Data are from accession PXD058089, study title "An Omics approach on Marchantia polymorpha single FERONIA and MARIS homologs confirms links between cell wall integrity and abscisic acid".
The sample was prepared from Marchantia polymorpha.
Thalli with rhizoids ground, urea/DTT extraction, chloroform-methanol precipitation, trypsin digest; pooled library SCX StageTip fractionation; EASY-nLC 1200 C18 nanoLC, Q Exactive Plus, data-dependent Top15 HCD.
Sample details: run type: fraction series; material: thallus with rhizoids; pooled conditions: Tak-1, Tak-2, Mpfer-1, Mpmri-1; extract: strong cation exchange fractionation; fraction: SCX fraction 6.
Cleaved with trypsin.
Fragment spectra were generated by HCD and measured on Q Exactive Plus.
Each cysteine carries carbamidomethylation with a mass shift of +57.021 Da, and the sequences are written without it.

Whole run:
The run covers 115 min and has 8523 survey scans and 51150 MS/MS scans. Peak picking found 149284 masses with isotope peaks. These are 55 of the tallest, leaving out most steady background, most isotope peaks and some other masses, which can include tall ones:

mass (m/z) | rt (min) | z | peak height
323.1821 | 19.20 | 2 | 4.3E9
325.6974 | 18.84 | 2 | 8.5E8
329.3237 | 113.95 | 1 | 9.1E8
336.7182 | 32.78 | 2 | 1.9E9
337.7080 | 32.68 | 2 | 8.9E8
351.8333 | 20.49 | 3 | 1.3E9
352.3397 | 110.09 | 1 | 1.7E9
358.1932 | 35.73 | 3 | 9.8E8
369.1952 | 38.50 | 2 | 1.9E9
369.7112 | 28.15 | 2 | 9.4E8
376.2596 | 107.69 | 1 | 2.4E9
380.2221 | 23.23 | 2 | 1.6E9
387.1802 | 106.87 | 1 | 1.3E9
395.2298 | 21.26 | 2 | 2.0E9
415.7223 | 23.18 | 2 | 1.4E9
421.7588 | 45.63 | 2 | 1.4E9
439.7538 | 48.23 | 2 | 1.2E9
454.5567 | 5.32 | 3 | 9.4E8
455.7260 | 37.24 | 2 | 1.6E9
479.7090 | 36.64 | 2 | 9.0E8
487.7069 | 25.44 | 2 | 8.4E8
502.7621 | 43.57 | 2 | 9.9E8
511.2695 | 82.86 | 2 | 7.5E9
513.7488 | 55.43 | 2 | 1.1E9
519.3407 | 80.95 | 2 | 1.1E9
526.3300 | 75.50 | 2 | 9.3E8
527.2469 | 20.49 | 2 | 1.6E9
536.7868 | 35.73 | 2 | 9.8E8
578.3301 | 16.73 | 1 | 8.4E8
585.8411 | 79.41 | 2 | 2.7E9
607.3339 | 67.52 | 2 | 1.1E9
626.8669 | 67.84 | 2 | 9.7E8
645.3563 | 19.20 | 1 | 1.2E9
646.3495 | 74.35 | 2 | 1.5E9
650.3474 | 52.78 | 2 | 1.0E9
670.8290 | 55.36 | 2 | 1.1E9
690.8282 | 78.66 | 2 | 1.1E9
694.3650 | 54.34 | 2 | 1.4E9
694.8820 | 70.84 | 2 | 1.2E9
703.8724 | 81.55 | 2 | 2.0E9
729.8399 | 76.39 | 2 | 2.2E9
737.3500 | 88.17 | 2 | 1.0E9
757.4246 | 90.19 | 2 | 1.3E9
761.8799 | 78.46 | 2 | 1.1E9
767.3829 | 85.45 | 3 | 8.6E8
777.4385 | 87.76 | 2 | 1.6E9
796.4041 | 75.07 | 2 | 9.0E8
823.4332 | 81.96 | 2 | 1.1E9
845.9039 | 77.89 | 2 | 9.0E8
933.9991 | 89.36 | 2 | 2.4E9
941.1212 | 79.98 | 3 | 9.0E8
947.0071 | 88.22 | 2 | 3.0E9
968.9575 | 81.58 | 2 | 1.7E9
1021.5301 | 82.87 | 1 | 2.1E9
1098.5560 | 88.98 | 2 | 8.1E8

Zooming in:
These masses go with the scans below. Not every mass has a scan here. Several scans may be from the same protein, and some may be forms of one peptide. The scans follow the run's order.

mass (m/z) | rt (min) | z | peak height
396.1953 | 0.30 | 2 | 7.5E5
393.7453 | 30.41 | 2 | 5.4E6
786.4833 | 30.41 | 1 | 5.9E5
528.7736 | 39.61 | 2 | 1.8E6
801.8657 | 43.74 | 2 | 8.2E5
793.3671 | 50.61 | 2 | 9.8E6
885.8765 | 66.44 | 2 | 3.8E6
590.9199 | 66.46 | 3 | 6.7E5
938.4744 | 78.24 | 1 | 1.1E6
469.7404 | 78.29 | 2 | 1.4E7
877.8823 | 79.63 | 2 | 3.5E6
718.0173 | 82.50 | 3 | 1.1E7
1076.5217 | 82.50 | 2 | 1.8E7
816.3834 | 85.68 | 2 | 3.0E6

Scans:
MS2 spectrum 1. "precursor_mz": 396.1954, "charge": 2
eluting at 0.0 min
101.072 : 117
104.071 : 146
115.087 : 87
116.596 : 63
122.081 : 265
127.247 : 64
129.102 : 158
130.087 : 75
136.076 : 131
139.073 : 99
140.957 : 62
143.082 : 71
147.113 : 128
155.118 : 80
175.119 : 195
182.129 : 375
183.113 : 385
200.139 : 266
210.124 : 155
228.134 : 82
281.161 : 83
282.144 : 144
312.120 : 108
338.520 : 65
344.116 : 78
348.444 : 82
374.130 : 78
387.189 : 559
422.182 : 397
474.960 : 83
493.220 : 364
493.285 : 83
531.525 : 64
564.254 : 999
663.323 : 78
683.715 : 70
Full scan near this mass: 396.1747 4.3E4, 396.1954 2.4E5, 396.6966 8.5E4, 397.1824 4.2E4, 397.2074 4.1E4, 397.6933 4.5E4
Candidate: QVAASCR
Certainty: 0.99
Assignments: 101.07 = a1 | 115.09 = int. AA-CO | 143.08 = int. AA | 175.12 = y1 | 200.14 = a2 | 210.12 = b2-H2O | 228.13 = b2 | 281.16 = b3-H2O | 282.14 = b3-NH3 | 387.19 = prec-H2O 2+ | 422.18 = y3 | 493.22 = y4 | 564.25 = y5 | 663.32 = y6

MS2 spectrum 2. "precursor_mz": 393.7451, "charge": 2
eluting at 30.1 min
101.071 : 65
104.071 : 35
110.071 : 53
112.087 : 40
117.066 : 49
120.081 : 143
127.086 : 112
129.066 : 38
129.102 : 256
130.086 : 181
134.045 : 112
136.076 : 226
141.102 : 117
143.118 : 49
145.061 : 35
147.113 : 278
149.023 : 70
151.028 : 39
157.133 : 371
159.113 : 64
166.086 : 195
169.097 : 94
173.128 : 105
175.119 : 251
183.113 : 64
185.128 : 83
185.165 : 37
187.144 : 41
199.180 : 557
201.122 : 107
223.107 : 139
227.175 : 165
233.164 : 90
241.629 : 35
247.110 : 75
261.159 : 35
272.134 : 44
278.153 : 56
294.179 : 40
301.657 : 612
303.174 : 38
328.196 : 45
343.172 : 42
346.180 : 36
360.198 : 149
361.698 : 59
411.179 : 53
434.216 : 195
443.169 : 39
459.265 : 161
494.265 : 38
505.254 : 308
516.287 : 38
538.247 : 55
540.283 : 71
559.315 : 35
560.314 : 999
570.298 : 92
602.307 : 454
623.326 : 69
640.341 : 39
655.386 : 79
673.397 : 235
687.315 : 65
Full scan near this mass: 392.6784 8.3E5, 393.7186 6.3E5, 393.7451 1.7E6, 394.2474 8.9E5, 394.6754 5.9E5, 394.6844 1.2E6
Candidate: ILTVANR
Certainty: 0.90
Assignments: 112.09 = immonium R-NH3 | 175.12 = y1 | 199.18 = a2 | 227.18 = b2 | 272.13 = y2-NH3 | 328.20 = y6-H2O 2+ | 343.17 = y3-NH3 | 360.20 = y3 | 459.27 = y4 | 560.31 = y5 | 655.39 = y6-H2O | 673.40 = y6

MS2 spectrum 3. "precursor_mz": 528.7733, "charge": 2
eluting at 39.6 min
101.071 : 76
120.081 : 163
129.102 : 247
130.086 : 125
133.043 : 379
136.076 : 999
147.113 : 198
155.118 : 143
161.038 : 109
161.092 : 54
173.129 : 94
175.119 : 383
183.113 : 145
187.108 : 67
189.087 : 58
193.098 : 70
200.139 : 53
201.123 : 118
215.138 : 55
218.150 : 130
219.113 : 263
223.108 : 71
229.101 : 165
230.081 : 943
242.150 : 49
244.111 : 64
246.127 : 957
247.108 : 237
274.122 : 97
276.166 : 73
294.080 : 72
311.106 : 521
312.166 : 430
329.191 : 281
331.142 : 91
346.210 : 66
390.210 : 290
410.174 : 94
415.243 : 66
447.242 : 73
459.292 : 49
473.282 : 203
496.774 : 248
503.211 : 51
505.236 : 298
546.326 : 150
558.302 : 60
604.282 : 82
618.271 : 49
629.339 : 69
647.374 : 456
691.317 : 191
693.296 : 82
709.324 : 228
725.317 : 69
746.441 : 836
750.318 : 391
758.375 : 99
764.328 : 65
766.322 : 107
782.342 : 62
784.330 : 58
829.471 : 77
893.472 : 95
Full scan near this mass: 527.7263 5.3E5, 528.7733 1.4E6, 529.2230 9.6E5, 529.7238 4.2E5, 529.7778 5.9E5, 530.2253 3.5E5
Candidate: YM[+15.9949]VTSLQAK
Certainty: 0.99
Assignments: 101.07 = immonium Q | 129.10 = y1-H2O | 130.09 = y1-NH3 | 136.08 = immonium Y | 147.11 = y1 | 200.14 = y2-H2O | 201.12 = y2-NH3 | 218.15 = y2 | 247.11 = b2-CH4SO | 311.11 = b2 | 346.21 = y3 | 410.17 = b3 | 415.24 = y8-CH4SO 2+ | 447.24 = y8 2+ | 459.29 = y4 | 496.77 = prec-CH4SO 2+ | 546.33 = y5 | 647.37 = y6 | 746.44 = y7 | 893.47 = y8

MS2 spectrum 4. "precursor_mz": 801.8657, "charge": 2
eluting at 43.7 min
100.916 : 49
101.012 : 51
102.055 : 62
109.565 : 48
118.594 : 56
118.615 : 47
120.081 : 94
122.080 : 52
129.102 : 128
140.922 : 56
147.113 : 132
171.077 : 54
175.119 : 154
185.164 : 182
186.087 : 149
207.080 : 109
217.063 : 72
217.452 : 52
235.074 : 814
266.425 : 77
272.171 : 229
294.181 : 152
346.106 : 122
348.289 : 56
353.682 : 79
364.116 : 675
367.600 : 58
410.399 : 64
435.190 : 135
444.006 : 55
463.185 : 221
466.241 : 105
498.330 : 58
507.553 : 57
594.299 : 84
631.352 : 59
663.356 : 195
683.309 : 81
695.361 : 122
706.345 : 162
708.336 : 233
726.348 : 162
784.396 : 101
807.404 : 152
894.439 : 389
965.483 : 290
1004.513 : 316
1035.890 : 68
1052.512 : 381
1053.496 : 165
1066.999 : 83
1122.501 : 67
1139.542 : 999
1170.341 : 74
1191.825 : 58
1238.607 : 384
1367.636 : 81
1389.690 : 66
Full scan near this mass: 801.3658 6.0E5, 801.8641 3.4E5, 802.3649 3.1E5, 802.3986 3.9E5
Candidate: M[+15.9949]SEVSSASVNQSGFR at M+1
Certainty: 0.99
Assignments: 102.06 = immonium E | 120.08 = immonium F | 171.08 = b2-CH4SO | 175.12 = y1 | 207.08 = a2 | 217.06 = b2-H2O | 235.07 = b2 | 346.11 = b3-H2O | 364.12 = b3 | 435.19 = a4 | 463.19 = b4 | 466.24 = y4 | 594.30 = y5 | 708.34 = y6 | 807.40 = y7 | 894.44 = y8 | 965.48 = y9 | 1052.51 = y10 | 1122.50 = y11-NH3 | 1139.54 = y11 | 1238.61 = y12 | 1367.64 = y13

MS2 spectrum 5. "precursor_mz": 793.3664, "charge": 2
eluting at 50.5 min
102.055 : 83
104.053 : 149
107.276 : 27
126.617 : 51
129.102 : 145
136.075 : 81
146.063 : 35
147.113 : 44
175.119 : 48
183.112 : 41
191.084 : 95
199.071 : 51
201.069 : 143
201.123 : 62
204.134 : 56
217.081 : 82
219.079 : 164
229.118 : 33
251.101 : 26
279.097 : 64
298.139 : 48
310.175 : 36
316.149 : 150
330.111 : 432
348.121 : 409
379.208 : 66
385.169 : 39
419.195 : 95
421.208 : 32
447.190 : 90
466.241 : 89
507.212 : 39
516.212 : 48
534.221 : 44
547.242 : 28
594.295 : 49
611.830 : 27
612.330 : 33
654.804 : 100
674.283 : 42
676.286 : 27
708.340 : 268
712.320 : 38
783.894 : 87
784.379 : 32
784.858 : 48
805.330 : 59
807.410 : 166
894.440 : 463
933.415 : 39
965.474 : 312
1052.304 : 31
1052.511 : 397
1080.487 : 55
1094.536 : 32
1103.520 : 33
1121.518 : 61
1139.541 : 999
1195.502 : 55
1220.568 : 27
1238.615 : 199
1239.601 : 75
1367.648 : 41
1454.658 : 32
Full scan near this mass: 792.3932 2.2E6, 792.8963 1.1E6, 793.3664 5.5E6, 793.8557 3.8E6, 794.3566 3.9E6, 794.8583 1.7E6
Candidate: MSEVSSASVNQSGFR
Certainty: 0.99
Assignments: 102.06 = immonium E | 104.05 = immonium M | 175.12 = y1 | 191.08 = a2 | 199.07 = int. SE-H2O | 201.07 = b2-H2O | 201.12 = int. EV-CO | 217.08 = int. SE | 219.08 = b2 | 229.12 = int. EV | 298.14 = int. SEV-H2O | 316.15 = int. SEV | 330.11 = b3-H2O | 348.12 = b3 | 379.21 = y3 | 419.20 = a4 | 447.19 = b4 | 466.24 = y4 | 516.21 = b5-H2O | 534.22 = b5 | 594.30 = y5 | 674.28 = b7-H2O | 708.34 = y6 | 784.86 = prec-NH3 2+ | 807.41 = y7 | 894.44 = y8 | 965.47 = y9 | 1052.51 = y10 | 1139.54 = y11 | 1238.62 = y12 | 1367.65 = y13
Probably co-isolated: YDLDFKEENNDGK, 2+, precursor 793.85. Ions: 147.11 = y1 | 204.13 = y2 | 279.10 = b2 | 547.24 = y5 | 676.29 = y6 | 805.33 = y7 | 1080.49 = y9

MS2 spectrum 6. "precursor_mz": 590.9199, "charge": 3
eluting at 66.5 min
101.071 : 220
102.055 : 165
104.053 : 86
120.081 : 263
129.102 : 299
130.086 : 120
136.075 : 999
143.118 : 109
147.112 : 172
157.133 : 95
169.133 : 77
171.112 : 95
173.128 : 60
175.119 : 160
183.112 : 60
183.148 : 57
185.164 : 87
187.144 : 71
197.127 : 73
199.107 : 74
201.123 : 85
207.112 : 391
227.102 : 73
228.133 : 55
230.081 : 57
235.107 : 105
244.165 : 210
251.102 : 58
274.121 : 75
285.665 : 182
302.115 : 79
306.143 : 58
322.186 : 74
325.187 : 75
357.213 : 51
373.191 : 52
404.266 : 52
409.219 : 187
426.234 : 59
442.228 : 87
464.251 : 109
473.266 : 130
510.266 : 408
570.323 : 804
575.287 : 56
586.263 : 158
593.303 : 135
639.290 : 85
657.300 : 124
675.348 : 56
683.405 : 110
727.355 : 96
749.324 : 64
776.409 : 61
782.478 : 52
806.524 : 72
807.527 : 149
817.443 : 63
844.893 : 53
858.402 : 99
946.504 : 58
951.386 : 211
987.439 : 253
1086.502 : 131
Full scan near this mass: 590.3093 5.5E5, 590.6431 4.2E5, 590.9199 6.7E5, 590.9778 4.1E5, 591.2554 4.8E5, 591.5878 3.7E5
Candidate: TPVQCYSDYM[+15.9949]TSFR
Certainty: 0.99
Assignments: 101.07 = immonium Q | 104.05 = immonium M | 120.08 = immonium F | 136.08 = immonium Y | 171.11 = a2 | 175.12 = y1 | 199.11 = b2 | 322.19 = y2 | 325.19 = int. PVQ | 409.22 = y3 | 426.23 = b4 | 510.27 = y4 | 586.26 = b5 | 593.30 = y5-CH4SO | 639.29 = y5-H2O | 657.30 = y5 | 749.32 = b6 | 951.39 = b8

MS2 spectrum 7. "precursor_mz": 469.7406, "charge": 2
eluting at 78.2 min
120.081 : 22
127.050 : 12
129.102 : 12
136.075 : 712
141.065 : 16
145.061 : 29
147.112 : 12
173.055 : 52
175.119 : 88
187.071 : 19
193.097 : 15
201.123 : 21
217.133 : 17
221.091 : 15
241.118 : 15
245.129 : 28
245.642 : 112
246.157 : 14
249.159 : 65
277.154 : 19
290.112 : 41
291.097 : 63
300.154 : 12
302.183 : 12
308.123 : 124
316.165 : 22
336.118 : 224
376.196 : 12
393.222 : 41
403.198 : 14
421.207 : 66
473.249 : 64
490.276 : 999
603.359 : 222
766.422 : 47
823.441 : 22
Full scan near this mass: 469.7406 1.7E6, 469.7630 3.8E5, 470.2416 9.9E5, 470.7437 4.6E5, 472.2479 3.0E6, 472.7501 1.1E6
Candidate: N[+0.9840]GYLPFAR
Certainty: 0.99
Assignments: 120.08 = immonium F | 136.08 = immonium Y | 145.06 = a2 | 173.06 = b2 | 175.12 = y1 | 193.10 = int. GY-CO | 217.13 = int. PF-CO | 221.09 = int. GY | 245.13 = int. PF | 245.64 = y4 2+ | 246.16 = y2 | 249.16 = int. YL-CO | 277.15 = int. YL | 302.18 = y5 2+ | 308.12 = a3 | 316.17 = int. PFA | 336.12 = b3 | 376.20 = y3-NH3 | 393.22 = y3 | 473.25 = y4-NH3 | 490.28 = y4 | 603.36 = y5 | 766.42 = y6 | 823.44 = y7

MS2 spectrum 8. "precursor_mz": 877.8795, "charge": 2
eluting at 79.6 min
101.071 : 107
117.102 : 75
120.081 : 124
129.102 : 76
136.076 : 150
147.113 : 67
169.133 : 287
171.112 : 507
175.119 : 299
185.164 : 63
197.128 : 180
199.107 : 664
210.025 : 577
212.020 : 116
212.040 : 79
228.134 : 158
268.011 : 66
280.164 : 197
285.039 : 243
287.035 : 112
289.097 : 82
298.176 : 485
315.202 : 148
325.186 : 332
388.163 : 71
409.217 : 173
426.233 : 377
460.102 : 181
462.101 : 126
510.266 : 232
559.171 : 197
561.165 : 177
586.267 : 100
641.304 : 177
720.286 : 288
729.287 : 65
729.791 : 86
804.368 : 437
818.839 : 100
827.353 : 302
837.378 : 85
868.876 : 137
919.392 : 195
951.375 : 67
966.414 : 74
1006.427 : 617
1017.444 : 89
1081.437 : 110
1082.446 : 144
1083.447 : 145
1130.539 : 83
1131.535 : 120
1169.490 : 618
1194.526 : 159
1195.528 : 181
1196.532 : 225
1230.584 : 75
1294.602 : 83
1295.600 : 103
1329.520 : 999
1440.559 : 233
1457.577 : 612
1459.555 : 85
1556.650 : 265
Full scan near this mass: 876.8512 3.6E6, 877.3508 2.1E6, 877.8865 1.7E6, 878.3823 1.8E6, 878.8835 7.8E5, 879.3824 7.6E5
Against scan 6, the neutral mass is about 15.99 Da lighter. Recurring here: that scan's b2, b4, b5, y1, y3 and y4. Shifted by that mass: that scan's y5 to 641.30.
Candidate: TPVQCYSDYMTSFR
Certainty: 0.99
Assignments: 101.07 = immonium Q | 120.08 = immonium F | 136.08 = immonium Y | 169.13 = int. PV-CO | 171.11 = a2 | 175.12 = y1 | 197.13 = int. PV | 199.11 = b2 | 228.13 = int. VQ | 280.16 = b3-H2O | 289.10 = int. QC | 298.18 = b3 | 325.19 = int. PVQ | 388.16 = int. VQC | 409.22 = y3 | 426.23 = b4 | 510.27 = y4 | 586.27 = b5 | 641.30 = y5 | 720.29 = y11-H2O 2+ | 729.29 = y11 2+ | 729.79 = y11 2+ M+1 | 804.37 = y6 | 818.84 = y13-NH3 2+ | 827.35 = y13 2+ | 868.88 = prec-H2O 2+ | 919.39 = y7 | 1006.43 = y8 | 1169.49 = y9 | 1329.52 = y10 | 1440.56 = y11-NH3 | 1457.58 = y11 | 1556.65 = y12

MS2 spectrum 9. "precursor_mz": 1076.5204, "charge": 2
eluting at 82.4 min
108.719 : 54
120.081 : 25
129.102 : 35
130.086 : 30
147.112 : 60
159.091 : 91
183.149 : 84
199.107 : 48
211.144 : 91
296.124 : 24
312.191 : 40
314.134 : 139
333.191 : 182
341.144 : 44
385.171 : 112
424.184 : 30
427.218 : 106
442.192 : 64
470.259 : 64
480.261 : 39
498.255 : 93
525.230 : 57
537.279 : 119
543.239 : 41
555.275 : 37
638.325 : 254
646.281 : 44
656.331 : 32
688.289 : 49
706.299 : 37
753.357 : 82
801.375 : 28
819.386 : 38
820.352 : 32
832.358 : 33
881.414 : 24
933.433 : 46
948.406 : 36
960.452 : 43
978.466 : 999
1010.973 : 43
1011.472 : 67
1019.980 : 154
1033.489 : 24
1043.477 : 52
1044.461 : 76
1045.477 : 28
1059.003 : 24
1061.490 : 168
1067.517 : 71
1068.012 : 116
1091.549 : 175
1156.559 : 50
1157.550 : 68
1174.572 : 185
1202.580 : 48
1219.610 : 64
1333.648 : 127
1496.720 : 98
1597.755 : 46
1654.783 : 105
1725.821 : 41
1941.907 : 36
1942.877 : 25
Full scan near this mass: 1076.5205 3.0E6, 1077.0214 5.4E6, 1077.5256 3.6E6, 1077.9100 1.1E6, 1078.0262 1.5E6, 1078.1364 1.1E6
Candidate: IPTDAGTYNQLPQDTGFWK
Certainty: 0.99
Assignments: 120.08 = immonium F | 129.10 = y1-H2O | 130.09 = y1-NH3 | 147.11 = y1 | 159.09 = immonium W | 183.15 = a2 | 199.11 = int. PT | 211.14 = b2 | 296.12 = int. PTD-H2O | 312.19 = b3 | 314.13 = int. PTD | 333.19 = y2 | 341.14 = int. PQD | 385.17 = int. PTDA | 427.22 = b4 | 442.19 = int. PQDT | 470.26 = a5 | 480.26 = y3 | 498.26 = b5 | 537.28 = y4 | 543.24 = int. PTDAGT | 555.28 = b6 | 638.33 = y5 | 646.28 = int. PQDTGF | 656.33 = b7 | 753.36 = y6 | 801.38 = b8-H2O | 819.39 = b8 | 881.41 = y7 | 933.43 = b9 | 960.45 = y8-H2O | 978.47 = y8 | 1010.97 = y18-H2O 2+ | 1011.47 = y18-NH3 2+ | 1019.98 = y18 2+ | 1033.49 = a10 | 1043.48 = b10-H2O | 1044.46 = b10-NH3 | 1061.49 = b10 | 1067.52 = prec-H2O 2+ | 1068.01 = prec-NH3 2+ | 1091.55 = y9 | 1156.56 = b11-H2O | 1157.55 = b11-NH3 | 1174.57 = b11 | 1202.58 = y10-NH3 | 1219.61 = y10 | 1333.65 = y11 | 1496.72 = y12 | 1597.76 = y13 | 1654.78 = y14 | 1725.82 = y15 | 1941.91 = y17

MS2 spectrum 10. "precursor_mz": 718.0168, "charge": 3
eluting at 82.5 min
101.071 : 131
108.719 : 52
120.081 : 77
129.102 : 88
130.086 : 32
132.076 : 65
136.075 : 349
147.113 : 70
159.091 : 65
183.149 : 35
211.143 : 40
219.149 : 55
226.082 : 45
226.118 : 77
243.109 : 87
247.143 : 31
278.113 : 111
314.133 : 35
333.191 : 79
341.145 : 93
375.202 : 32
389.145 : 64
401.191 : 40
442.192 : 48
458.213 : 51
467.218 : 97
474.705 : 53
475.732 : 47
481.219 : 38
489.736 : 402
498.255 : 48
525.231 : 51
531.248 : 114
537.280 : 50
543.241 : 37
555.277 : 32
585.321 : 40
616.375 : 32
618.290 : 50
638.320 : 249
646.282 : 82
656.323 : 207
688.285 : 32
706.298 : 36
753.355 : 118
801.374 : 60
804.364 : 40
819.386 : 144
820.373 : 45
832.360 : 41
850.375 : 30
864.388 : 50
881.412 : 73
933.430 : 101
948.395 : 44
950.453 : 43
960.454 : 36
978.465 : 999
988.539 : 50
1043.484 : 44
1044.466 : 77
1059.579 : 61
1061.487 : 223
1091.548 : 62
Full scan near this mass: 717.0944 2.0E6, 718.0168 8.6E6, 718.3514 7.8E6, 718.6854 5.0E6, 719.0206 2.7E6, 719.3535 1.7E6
Same neutral mass as scan 9, at another charge and at about the same time. Recurring here: scan 9's b10, y1, y2, y4, y6, y7, y8 and y9.
Candidate: IPTDAGTYNQLPQDTGFWK
Certainty: 0.98
Assignments: 101.07 = immonium Q | 120.08 = immonium F | 129.10 = y1-H2O | 130.09 = y1-NH3 | 136.08 = immonium Y | 147.11 = y1 | 159.09 = immonium W | 183.15 = a2 | 211.14 = b2 | 226.12 = int. PQ | 243.11 = int. NQ | 278.11 = int. YN | 314.13 = int. PTD | 333.19 = y2 | 341.15 = int. PQD | 442.19 = int. PQDT | 481.22 = y8-NH3 2+ | 489.74 = y8 2+ | 498.26 = b5 | 537.28 = y4 | 543.24 = int. PTDAGT | 555.28 = b6 | 646.28 = int. PQDTGF | 656.32 = b7 | 753.36 = y6 | 801.37 = b8-H2O | 819.39 = b8 | 864.39 = y7-NH3 | 881.41 = y7 | 933.43 = b9 | 960.45 = y8-H2O | 978.47 = y8 | 1043.48 = b10-H2O | 1044.47 = b10-NH3 | 1061.49 = b10 | 1091.55 = y9

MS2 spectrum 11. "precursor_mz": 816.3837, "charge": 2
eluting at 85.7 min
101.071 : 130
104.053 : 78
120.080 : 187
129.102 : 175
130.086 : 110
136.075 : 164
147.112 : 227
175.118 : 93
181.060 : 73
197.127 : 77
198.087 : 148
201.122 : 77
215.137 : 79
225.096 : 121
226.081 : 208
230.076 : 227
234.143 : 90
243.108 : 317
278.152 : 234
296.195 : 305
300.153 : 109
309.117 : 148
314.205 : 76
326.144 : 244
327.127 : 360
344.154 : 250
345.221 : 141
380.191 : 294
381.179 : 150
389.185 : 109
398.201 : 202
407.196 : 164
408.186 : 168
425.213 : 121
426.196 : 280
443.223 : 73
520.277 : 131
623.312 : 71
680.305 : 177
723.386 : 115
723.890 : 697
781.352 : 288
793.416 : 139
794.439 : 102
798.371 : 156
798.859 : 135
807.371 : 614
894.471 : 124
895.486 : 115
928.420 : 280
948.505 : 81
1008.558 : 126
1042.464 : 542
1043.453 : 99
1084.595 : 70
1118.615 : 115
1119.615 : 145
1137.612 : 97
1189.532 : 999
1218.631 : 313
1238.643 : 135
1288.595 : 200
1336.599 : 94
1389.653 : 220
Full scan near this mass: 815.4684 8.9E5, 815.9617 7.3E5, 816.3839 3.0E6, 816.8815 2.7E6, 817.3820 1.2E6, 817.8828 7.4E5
Candidate: QNTVFNFTCLEMK
Certainty: 0.99
Assignments: 101.07 = a1 | 104.05 = immonium M | 120.08 = immonium F | 129.10 = y1-H2O | 130.09 = y1-NH3 | 147.11 = y1 | 201.12 = int. TV | 225.10 = b2-H2O | 226.08 = b2-NH3 | 243.11 = b2 | 278.15 = y2 | 326.14 = b3-H2O | 327.13 = b3-NH3 | 344.15 = b3 | 389.19 = y3-H2O | 407.20 = y3 | 425.21 = b4-H2O | 426.20 = b4-NH3 | 443.22 = b4 | 520.28 = y4 | 680.31 = y5 | 781.35 = y6 | 807.37 = prec-H2O 2+ | 928.42 = y7 | 1042.46 = y8 | 1189.53 = y9 | 1288.60 = y10 | 1336.60 = b11-H2O | 1389.65 = y11

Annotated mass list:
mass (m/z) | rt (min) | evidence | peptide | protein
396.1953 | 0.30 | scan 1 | QVAASCR | Beta-amylase (A0A176WRX4)
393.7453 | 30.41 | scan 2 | ILTVANR | Beta-amylase (A0A176WRX4)
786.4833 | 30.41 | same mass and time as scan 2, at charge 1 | ILTVANR | Beta-amylase (A0A176WRX4)
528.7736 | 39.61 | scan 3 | YM[+15.9949]VTSLQAK | Beta-amylase (A0A176WRX4)
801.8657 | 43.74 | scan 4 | M[+15.9949]SEVSSASVNQSGFR at M+1 | Beta-amylase (A0A176WRX4)
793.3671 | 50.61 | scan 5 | MSEVSSASVNQSGFR | Beta-amylase (A0A176WRX4)
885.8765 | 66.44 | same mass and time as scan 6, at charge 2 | TPVQCYSDYM[+15.9949]TSFR | Beta-amylase (A0A176WRX4)
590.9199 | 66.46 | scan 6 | TPVQCYSDYM[+15.9949]TSFR | Beta-amylase (A0A176WRX4)
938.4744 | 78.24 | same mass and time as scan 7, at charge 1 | N[+0.9840]GYLPFAR | Beta-amylase (A0A176WRX4)
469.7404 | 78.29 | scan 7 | N[+0.9840]GYLPFAR | Beta-amylase (A0A176WRX4)
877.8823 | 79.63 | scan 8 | TPVQCYSDYMTSFR | Beta-amylase (A0A176WRX4)
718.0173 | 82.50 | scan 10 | IPTDAGTYNQLPQDTGFWK | Beta-amylase (A0A176WRX4)
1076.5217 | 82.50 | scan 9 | IPTDAGTYNQLPQDTGFWK | Beta-amylase (A0A176WRX4)
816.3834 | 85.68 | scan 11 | QNTVFNFTCLEMK | Beta-amylase (A0A176WRX4)

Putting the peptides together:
- Scans 1, 2, 3, 4, 5, 6, 7, 8, 9, 10 and 11: 8 peptides of Beta-amylase (AXG93_4346s1230, A0A176WRX4). These scans cover residues 145-158, 208-216, 228-246, 274-280, 320-327, 332-344, 362-368 and 437-451 of its 454 residues.